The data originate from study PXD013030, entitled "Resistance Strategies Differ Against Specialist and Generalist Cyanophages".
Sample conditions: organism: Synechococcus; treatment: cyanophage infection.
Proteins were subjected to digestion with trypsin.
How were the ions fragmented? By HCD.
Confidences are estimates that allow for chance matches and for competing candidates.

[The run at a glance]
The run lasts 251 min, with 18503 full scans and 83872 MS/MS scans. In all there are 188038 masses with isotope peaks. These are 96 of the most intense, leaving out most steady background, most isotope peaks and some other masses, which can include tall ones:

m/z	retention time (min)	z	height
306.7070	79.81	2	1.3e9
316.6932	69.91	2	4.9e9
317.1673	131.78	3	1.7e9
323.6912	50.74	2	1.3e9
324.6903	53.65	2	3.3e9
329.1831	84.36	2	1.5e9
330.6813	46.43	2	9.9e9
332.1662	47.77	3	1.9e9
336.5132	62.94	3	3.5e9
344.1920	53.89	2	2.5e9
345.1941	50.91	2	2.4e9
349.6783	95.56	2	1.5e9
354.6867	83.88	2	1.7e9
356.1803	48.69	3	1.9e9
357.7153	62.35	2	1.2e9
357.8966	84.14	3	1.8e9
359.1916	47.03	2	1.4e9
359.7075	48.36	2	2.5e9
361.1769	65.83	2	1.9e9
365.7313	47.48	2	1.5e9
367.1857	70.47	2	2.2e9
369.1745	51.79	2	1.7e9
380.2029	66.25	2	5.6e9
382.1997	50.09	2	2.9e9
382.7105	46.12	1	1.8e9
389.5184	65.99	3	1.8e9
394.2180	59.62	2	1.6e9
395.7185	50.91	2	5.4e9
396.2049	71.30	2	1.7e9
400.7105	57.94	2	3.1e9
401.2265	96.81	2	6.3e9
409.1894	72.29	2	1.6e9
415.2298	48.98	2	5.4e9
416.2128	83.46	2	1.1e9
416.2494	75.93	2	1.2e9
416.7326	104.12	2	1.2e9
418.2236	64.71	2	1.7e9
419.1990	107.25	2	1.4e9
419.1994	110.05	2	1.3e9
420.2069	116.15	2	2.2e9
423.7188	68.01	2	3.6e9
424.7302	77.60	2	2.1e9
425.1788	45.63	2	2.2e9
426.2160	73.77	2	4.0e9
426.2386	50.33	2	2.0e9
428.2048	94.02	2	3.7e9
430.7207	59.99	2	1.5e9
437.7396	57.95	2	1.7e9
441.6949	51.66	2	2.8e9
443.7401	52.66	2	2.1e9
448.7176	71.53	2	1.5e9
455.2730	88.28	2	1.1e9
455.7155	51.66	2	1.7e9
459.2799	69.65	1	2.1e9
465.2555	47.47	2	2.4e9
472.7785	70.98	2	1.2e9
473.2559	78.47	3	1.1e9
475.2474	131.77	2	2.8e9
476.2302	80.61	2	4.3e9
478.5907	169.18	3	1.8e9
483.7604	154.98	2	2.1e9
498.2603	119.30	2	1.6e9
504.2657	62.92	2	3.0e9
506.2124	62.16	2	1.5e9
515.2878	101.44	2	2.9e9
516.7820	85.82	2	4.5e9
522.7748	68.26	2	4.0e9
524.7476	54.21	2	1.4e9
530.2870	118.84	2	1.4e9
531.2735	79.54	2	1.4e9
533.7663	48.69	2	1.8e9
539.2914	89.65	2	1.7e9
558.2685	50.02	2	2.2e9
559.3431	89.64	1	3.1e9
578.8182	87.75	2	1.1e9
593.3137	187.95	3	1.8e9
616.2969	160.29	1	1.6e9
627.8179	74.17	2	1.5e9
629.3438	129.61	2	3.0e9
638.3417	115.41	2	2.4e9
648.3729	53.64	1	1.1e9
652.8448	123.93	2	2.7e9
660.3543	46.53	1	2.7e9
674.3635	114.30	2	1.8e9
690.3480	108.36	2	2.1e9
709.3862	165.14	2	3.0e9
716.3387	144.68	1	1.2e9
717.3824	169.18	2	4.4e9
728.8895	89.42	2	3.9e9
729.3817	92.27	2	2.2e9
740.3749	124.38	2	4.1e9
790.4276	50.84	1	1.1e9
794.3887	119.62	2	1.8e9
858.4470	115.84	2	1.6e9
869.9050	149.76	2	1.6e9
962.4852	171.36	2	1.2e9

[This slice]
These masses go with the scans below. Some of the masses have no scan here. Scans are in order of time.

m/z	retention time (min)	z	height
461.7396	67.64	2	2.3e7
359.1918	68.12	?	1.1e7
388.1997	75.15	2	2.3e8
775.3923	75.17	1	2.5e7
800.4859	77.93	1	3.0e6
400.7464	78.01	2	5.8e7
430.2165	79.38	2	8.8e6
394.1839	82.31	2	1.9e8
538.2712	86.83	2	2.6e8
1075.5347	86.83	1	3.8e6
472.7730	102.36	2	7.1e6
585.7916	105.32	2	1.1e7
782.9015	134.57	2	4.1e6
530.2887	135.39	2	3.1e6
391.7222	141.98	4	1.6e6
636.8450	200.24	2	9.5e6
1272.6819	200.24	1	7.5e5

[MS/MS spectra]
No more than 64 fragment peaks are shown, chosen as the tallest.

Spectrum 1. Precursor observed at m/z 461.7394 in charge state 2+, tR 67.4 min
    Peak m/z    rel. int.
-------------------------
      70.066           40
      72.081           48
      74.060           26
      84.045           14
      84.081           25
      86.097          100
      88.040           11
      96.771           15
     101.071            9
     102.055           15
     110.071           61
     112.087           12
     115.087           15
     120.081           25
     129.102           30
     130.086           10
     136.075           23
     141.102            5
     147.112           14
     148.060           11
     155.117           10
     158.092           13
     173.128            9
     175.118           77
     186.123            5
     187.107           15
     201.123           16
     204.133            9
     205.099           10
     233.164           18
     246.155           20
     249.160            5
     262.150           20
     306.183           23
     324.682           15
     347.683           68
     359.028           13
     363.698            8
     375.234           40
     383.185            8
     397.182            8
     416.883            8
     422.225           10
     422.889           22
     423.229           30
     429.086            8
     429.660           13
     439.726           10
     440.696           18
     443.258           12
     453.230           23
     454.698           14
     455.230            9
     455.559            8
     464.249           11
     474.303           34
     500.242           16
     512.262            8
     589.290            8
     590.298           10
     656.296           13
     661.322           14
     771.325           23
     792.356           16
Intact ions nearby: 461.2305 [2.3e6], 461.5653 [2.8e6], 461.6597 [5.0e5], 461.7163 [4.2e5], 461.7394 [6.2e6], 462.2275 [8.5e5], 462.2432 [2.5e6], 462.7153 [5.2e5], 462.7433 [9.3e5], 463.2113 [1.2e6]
Peak labels: {"175.118": "y(1) +R", "423.229": "y(3) +TF", "347.683": "y(5) 2+ +RD", "500.242": "b(4)", "158.092": "y(1)-NH3", "102.055": "a(1)", "201.123": "a(2)", "453.230": "p-NH3 2+", "72.081": "imm(V)", "74.060": "imm(T)", "84.045": "imm(E-H2O)", "88.040": "imm(D)", "112.087": "imm(R-NH3)", "120.081": "imm(F)"}
First choice: EVRDTFR, probability 0.65

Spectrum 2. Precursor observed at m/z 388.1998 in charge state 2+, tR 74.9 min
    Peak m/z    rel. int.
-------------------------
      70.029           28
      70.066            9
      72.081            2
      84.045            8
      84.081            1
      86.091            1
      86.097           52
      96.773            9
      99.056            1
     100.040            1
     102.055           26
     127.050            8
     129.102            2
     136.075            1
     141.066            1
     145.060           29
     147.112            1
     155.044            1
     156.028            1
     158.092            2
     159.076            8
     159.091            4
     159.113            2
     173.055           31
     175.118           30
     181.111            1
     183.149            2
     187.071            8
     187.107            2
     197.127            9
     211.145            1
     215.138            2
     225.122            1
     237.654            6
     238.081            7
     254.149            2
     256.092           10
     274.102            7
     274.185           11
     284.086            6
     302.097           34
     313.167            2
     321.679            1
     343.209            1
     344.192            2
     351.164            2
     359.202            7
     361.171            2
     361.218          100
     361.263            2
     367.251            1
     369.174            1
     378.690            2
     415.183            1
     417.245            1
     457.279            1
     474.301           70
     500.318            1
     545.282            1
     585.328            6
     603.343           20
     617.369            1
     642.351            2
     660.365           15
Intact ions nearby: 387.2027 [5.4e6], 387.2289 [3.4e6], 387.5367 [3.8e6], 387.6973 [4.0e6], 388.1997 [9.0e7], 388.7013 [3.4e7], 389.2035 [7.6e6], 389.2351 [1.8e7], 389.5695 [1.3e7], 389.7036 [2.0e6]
Peak labels: {"175.118": "y(1) +R", "274.185": "y(2) +V", "361.218": "y(3) +S", "474.301": "y(4) +I", "237.654": "y(4) 2+", "603.343": "y(5) +E", "660.365": "y(6) +G", "173.055": "b(2) +N(+0.98)G", "302.097": "b(3) +E", "415.183": "b(4) +I", "158.092": "y(1)-NH3", "343.209": "y(3)-H2O", "344.192": "y(3)-NH3", "457.279": "y(4)-NH3", "585.328": "y(5)-H2O", "642.351": "y(6)-H2O", "321.679": "y(6)-H2O 2+", "155.044": "b(2)-H2O", "156.028": "b(2)-NH3", "284.086": "b(3)-H2O", "145.060": "a(2)", "274.102": "a(3)", "159.076": "int(GE-CO)", "159.113": "int(SV-CO)", "187.071": "int(GE)", "187.107": "int(SV)", "72.081": "imm(V)", "84.045": "imm(E-H2O)", "86.097": "imm(L/I)", "102.055": "imm(E)"}
First choice: N(+0.98)GEISVR, probability 0.99

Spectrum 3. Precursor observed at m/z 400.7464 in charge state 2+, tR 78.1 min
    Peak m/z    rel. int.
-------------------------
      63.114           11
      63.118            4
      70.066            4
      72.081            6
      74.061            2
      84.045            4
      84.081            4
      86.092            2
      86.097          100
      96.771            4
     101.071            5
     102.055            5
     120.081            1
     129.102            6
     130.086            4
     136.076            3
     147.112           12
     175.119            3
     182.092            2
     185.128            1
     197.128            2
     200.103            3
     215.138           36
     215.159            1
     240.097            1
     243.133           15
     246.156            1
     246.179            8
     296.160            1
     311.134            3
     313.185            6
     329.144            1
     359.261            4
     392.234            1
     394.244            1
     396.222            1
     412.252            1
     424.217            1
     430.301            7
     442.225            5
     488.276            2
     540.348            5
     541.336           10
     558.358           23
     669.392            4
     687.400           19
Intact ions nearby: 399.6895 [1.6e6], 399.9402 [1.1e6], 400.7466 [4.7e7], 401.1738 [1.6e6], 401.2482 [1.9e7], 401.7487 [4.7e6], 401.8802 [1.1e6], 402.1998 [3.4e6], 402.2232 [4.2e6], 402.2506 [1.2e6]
Peak labels: {"147.112": "y(1) +K", "246.179": "y(2) +V", "359.261": "y(3) +L", "430.301": "y(4) +A", "558.358": "y(5) +Q", "687.400": "y(6) +E", "243.133": "b(2) +LE", "442.225": "b(4) +QA", "129.102": "y(1)-H2O", "130.086": "y(1)-NH3", "541.336": "y(5)-NH3", "669.392": "y(6)-H2O", "424.217": "b(4)-H2O", "215.138": "a(2)", "392.234": "p-NH3 2+", "185.128": "int(AL)", "200.103": "int(QA)", "311.134": "int(EQA-H2O)", "313.185": "int(QAL)", "329.144": "int(EQA)", "412.252": "int(QALV)", "72.081": "imm(V)", "84.045": "imm(E-H2O)", "84.081": "imm(K-NH3)", "86.097": "imm(L/I)", "101.071": "imm(Q)", "102.055": "imm(E)"}
First choice: LEQALVK, probability 0.99

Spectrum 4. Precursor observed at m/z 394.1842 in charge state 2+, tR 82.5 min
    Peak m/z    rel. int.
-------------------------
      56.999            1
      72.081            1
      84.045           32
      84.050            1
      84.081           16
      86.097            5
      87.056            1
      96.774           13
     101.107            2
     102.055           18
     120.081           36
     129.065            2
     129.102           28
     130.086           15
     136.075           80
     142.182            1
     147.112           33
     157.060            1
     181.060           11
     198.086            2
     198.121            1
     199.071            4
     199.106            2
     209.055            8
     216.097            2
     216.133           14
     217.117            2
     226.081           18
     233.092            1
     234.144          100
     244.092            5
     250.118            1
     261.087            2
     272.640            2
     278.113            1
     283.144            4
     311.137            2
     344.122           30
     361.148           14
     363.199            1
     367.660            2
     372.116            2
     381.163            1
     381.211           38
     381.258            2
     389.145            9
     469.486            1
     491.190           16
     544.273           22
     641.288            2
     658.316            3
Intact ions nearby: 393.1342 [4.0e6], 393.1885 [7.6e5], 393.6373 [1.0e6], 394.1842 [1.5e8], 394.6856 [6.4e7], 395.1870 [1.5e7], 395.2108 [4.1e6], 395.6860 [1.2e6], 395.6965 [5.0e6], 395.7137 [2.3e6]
Peak labels: {"147.112": "y(1) +K", "234.144": "y(2) +S", "381.211": "y(3) +F", "233.092": "b(2) +TM", "129.102": "y(1)-H2O", "130.086": "y(1)-NH3", "216.133": "y(2)-H2O", "217.117": "y(2)-NH3", "363.199": "y(3)-H2O", "389.145": "b(4)-H2O", "84.081": "imm(K-NH3)", "101.107": "imm(K)", "120.081": "imm(F)"}
First choice: TMSSFSK, probability 0.45

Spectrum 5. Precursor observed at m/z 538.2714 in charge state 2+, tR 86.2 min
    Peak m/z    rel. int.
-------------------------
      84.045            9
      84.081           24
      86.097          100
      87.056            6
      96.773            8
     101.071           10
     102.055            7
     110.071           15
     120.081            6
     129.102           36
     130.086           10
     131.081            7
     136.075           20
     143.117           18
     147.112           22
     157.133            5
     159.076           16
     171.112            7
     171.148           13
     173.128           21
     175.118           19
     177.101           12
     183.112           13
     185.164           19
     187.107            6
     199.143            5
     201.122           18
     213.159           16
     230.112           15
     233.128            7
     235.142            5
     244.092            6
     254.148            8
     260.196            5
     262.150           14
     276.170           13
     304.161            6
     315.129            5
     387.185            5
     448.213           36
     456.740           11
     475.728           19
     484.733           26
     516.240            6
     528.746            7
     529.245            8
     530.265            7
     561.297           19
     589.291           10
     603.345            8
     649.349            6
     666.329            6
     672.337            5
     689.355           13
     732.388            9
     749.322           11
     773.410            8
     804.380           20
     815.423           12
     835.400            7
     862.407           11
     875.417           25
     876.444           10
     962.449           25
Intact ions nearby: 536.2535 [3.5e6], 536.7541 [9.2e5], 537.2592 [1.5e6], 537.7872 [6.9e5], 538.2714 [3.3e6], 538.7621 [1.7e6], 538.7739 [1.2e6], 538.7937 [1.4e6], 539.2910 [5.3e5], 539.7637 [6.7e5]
Peak labels: {"175.118": "y(1) +R", "262.150": "y(2) +S", "448.213": "y(4) +GE", "561.297": "y(5) +I", "689.355": "y(6) +Q", "804.380": "y(7) +D", "875.417": "y(8) +A", "962.449": "y(9) +S", "201.122": "b(2) +LS", "387.185": "b(4) +AD", "183.112": "b(2)-H2O", "254.148": "b(3)-H2O", "173.128": "a(2)", "315.129": "int(ADQ)", "84.045": "imm(E-H2O)", "86.097": "imm(L/I)", "101.071": "imm(Q)", "102.055": "imm(E)"}
First choice: LSADQIGESR, probability 0.99

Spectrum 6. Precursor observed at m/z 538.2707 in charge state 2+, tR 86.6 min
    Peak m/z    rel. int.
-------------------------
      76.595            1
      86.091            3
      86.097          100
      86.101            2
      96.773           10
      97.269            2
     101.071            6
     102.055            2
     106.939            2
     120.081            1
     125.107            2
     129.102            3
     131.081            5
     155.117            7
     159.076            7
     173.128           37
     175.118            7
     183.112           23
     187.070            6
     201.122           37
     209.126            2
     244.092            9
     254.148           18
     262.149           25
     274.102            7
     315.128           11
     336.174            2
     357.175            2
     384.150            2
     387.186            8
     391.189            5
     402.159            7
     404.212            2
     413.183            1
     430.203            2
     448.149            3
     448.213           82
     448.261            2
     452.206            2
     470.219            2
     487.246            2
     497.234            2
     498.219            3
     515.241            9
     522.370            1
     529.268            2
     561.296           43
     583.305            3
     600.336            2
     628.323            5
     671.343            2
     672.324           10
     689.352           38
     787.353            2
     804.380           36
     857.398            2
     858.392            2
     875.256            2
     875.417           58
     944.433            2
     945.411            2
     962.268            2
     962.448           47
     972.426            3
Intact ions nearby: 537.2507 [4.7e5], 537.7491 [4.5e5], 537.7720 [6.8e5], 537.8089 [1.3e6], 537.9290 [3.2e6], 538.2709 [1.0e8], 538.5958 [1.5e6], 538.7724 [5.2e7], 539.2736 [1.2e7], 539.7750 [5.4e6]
The same precursor as scan 5 and at about the same time. Shared peaks include scan 5's y(1), y(2), y(4), y(5), y(6), y(7), y(8) and y(9).
Peak labels: {"175.118": "y(1) +R", "262.149": "y(2) +S", "391.189": "y(3) +E", "448.213": "y(4) +G", "561.296": "y(5) +I", "689.352": "y(6) +Q", "804.380": "y(7) +D", "875.417": "y(8) +A", "962.448": "y(9) +S", "201.122": "b(2) +LS", "387.186": "b(4) +AD", "515.241": "b(5) +Q", "628.323": "b(6) +I", "430.203": "y(4)-H2O", "671.343": "y(6)-H2O", "672.324": "y(6)-NH3", "336.174": "y(6)-H2O 2+", "787.353": "y(7)-NH3", "858.392": "y(8)-NH3", "944.433": "y(9)-H2O", "183.112": "b(2)-H2O", "254.148": "b(3)-H2O", "497.234": "b(5)-H2O", "498.219": "b(5)-NH3", "173.128": "a(2)", "487.246": "a(5)", "529.268": "p-H2O 2+", "131.081": "int(SA-CO)", "159.076": "int(SA)", "187.070": "int(AD)", "244.092": "int(DQ)", "274.102": "int(SAD)", "315.128": "int(ADQ)", "357.175": "int(DQI)", "402.159": "int(SADQ)", "86.097": "imm(L/I)", "101.071": "imm(Q)", "102.055": "imm(E)"}
First choice: LSADQIGESR, probability 0.99

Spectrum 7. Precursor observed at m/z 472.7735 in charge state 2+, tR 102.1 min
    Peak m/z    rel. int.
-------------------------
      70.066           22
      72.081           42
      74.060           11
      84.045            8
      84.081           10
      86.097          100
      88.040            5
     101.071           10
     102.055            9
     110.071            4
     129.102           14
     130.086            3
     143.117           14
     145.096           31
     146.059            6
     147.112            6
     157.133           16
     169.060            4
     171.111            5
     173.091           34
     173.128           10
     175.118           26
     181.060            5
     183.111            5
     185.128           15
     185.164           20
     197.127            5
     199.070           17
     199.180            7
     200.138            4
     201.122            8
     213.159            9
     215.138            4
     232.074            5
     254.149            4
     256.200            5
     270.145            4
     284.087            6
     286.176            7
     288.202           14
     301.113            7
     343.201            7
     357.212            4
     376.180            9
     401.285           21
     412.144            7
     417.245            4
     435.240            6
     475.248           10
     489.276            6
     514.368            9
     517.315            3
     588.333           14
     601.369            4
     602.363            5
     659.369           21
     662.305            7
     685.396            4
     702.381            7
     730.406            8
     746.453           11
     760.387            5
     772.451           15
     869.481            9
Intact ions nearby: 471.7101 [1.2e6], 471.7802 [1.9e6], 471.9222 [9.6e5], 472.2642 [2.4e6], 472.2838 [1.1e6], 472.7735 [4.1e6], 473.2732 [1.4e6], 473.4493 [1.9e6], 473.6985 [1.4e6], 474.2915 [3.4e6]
Peak labels: {"147.112": "y(1) +K", "376.180": "y(3) +ND", "475.248": "y(4) +V", "588.333": "y(5) +I", "659.369": "y(6) +A", "772.451": "y(7) +L", "173.091": "b(2) +TA", "286.176": "b(3) +L", "357.212": "b(4) +A", "129.102": "y(1)-H2O", "130.086": "y(1)-NH3", "74.060": "a(1)", "145.096": "a(2)", "157.133": "int(AL-CO)", "185.128": "int(AL)", "185.164": "int(IV-CO)", "213.159": "int(IV)", "72.081": "imm(V)", "84.081": "imm(K-NH3)", "86.097": "imm(L/I)", "88.040": "imm(D)"}
First choice: TALAIVNDK, probability 0.99

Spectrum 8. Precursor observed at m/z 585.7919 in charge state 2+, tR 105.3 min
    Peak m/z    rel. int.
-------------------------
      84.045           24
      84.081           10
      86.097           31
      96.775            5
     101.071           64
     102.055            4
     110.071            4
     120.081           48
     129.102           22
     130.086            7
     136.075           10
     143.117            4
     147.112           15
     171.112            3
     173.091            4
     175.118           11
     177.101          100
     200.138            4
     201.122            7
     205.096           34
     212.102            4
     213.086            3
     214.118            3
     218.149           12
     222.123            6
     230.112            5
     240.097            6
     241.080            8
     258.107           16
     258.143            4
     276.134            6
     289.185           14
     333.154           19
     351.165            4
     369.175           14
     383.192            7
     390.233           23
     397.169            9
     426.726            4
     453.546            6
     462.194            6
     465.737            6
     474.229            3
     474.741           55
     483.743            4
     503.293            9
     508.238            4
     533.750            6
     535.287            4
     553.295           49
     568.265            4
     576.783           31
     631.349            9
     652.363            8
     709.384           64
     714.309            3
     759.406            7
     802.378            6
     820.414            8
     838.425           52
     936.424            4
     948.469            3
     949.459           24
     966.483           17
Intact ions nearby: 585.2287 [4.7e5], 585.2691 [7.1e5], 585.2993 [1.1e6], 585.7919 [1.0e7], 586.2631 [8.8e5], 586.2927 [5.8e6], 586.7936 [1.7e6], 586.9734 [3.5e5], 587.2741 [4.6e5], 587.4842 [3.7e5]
Peak labels: {"147.112": "y(1) +K", "218.149": "y(2) +A", "289.185": "y(3) +A", "390.233": "y(4) +T", "553.295": "y(5) +Y", "652.363": "y(6) +V", "709.384": "y(7) +G", "838.425": "y(8) +E", "966.483": "y(9) +Q", "483.743": "y(9) 2+", "205.096": "b(2) +GF", "333.154": "b(3) +Q", "462.194": "b(4) +E", "129.102": "y(1)-H2O", "130.086": "y(1)-NH3", "200.138": "y(2)-H2O", "201.122": "y(2)-NH3", "535.287": "y(5)-H2O", "820.414": "y(8)-H2O", "948.469": "y(9)-H2O", "949.459": "y(9)-NH3", "474.741": "y(9)-H2O 2+", "177.101": "a(2)", "576.783": "p-H2O 2+", "173.091": "int(TA)", "230.112": "int(QE-CO)", "240.097": "int(QE-H2O)", "258.107": "int(QE)", "276.134": "int(FQ)", "84.045": "imm(E-H2O)", "84.081": "imm(K-NH3)", "101.071": "imm(Q)", "102.055": "imm(E)", "120.081": "imm(F)", "136.075": "imm(Y)"}
First choice: GFQEGVYTAAK, probability 0.99

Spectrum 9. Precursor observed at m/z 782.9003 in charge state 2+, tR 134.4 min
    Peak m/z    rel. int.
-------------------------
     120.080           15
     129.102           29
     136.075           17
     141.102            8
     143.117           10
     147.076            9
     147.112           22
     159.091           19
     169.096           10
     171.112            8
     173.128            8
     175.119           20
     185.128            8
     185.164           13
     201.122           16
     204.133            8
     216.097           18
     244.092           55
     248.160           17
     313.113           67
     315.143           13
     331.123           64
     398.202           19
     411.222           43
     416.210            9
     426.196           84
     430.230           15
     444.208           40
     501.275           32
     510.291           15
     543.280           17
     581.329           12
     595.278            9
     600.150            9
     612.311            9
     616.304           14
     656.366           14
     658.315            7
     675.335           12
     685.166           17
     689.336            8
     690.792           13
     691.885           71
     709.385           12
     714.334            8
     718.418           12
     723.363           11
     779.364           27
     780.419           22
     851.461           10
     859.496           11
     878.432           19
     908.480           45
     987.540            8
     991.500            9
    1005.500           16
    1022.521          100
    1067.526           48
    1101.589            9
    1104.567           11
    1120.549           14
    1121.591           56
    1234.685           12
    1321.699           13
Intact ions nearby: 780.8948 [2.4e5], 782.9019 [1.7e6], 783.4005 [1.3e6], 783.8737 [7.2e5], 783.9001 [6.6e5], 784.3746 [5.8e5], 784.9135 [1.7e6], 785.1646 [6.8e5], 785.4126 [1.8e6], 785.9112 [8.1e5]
Peak labels: {"147.112": "y(1) +K", "248.160": "y(2) +T", "411.222": "y(3) +Y", "510.291": "y(4) +V", "581.329": "y(5) +A", "709.385": "y(6) +Q", "780.419": "y(7) +A", "851.461": "y(8) +A", "908.480": "y(9) +G", "1022.521": "y(10) +N", "1121.591": "y(11) +V", "1234.685": "y(12) +L", "1321.699": "y(13) +S", "244.092": "b(2) +(+57.02)-AD", "331.123": "b(3) +S", "444.208": "b(4) +L", "543.280": "b(5) +V", "714.334": "b(7) +NG", "129.102": "y(1)-H2O", "1005.500": "y(10)-NH3", "1104.567": "y(11)-NH3", "313.113": "b(3)-H2O", "426.196": "b(4)-H2O", "216.097": "a(2)", "416.210": "a(4)", "143.117": "int(AV-CO)", "171.112": "int(AV)", "173.128": "int(SL-CO)", "201.122": "int(SL)", "136.075": "imm(Y)"}
First choice: (+57.02)-ADSLVNGAAQAVYTK, probability 0.70

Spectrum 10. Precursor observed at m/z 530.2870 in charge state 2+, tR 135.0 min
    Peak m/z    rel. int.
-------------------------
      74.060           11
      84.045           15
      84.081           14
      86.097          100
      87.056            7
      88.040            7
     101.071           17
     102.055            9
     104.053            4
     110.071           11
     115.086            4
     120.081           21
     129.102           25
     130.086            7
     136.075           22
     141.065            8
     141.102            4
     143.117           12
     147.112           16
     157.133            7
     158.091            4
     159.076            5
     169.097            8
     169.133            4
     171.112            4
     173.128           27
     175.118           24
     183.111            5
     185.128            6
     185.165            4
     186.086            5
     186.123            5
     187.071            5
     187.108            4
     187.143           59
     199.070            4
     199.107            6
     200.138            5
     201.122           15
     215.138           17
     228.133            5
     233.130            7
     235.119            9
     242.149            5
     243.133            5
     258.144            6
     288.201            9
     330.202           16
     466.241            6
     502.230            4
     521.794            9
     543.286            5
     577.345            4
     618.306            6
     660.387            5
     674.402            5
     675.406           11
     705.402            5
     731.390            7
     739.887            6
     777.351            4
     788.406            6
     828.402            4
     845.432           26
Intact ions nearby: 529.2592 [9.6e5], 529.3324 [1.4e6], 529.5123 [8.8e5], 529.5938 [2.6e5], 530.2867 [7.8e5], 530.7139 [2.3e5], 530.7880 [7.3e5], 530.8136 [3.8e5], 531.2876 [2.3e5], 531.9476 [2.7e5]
Peak labels: {"147.112": "y(1) +K", "618.306": "y(5)", "731.390": "y(6) +L", "845.432": "y(7) +N", "215.138": "b(2) +TL", "129.102": "y(1)-H2O", "130.086": "y(1)-NH3", "258.144": "y(2)-NH3", "828.402": "y(7)-NH3", "74.060": "a(1)", "187.143": "a(2)", "84.045": "imm(Q-NH3)", "84.081": "imm(K-NH3)", "86.097": "imm(L/I)", "87.056": "imm(N)", "88.040": "imm(D)", "101.071": "imm(Q)"}
First choice: TLNLN(+0.98)DLQK, probability 0.80; alternatively TLNLNDLQ(+0.98)K, probability 0.15
The doubt is over which residue is modified.

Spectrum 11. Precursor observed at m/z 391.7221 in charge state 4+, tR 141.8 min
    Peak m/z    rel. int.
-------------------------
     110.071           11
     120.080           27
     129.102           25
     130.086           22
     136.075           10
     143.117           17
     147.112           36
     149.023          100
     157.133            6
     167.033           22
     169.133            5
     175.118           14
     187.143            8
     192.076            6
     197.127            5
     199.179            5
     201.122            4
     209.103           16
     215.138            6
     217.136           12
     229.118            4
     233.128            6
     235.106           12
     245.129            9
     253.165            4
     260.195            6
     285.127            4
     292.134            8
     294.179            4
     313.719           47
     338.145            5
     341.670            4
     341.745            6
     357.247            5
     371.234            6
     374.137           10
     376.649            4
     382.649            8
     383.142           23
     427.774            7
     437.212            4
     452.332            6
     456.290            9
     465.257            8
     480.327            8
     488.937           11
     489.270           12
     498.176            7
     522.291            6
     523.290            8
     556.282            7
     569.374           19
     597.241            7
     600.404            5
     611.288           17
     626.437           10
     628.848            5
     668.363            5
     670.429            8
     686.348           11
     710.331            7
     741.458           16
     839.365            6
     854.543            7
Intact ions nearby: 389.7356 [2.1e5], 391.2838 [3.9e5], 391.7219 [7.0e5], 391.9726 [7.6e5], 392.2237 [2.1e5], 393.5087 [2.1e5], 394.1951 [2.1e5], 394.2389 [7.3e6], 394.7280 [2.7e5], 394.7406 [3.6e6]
Peak labels: {"147.112": "y(1) +K", "260.195": "y(2) +L", "357.247": "y(3) +P", "626.437": "y(5) +LR", "313.719": "y(5) 2+", "741.458": "y(6) +D", "371.234": "y(6) 2+", "854.543": "y(7) +L", "427.774": "y(7) 2+", "628.848": "y(10) 2+ +EC(+57.02)I", "465.257": "y(11) 3+ +H", "488.937": "y(12) 3+ +A", "437.212": "b(4)", "597.241": "b(5) +C(+57.02)", "710.331": "b(6) +I", "129.102": "y(1)-H2O", "130.086": "y(1)-NH3", "143.117": "a(2)", "338.145": "int(AHE)", "480.327": "int(LRPL)", "498.176": "int(AHEC(+57.02))", "110.071": "imm(H)", "489.270": "y(12) 3+ isotope"}
First choice: VAHEC(+57.02)ILDLRPLK, probability 0.99

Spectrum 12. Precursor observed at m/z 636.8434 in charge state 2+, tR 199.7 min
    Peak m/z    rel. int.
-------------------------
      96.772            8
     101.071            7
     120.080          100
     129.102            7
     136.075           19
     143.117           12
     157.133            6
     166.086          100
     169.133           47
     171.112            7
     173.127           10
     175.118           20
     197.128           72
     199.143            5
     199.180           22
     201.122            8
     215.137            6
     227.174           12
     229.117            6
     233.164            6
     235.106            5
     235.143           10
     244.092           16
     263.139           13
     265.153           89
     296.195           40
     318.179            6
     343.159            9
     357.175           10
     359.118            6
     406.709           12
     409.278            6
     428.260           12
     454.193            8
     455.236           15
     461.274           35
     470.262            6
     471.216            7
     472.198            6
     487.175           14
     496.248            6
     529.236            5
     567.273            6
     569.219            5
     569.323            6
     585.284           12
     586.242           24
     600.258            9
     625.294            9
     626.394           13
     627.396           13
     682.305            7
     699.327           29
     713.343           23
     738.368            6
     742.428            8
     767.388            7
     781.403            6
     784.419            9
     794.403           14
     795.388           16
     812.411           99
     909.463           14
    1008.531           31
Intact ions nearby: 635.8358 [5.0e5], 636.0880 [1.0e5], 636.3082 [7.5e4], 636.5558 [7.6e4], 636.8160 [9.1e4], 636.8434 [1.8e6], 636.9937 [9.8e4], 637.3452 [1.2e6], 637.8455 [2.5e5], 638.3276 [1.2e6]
Peak labels: {"166.086": "y(1) +F", "265.153": "y(2) +V", "461.274": "y(4) +PV", "227.174": "b(2) +LI", "470.262": "b(4) +DQ", "585.284": "b(5) +D", "713.343": "b(6) +Q", "812.411": "b(7) +V", "909.463": "b(8) +P", "1008.531": "b(9) +V", "567.273": "b(5)-H2O", "794.403": "b(7)-H2O", "795.388": "b(7)-NH3", "199.180": "a(2)", "784.419": "a(7)", "169.133": "int(VP-CO)", "197.128": "int(VP)", "199.143": "int(VV)", "201.122": "int(ID-CO)", "229.117": "int(ID)", "244.092": "int(DQ)", "296.195": "int(VPV)", "343.159": "int(DQV)", "357.175": "int(IDQ)", "359.118": "int(DQD)", "471.216": "int(QDQV)", "472.198": "int(IDQD)", "487.175": "int(DQDQ)", "101.071": "imm(Q)", "120.080": "imm(F)"}
First choice: LIDQDQVPVVF, probability 0.99

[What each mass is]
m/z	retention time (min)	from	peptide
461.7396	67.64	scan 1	EVRDTFR (uncertain)
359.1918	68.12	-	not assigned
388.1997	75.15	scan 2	N(+0.98)GEISVR
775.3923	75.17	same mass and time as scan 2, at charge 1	N(+0.98)GEISVR
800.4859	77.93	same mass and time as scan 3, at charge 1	LEQALVK
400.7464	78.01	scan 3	LEQALVK
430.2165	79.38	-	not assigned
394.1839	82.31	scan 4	TMSSFSK (only a guess)
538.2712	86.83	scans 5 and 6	LSADQIGESR
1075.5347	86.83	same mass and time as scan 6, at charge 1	LSADQIGESR
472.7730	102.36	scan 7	TALAIVNDK
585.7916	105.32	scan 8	GFQEGVYTAAK
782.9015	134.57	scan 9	(+57.02)-ADSLVNGAAQAVYTK (uncertain)
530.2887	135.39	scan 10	TLNLN(+0.98)DLQK (site uncertain)
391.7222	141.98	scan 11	VAHEC(+57.02)ILDLRPLK
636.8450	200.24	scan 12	LIDQDQVPVVF
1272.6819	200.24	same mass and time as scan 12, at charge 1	LIDQDQVPVVF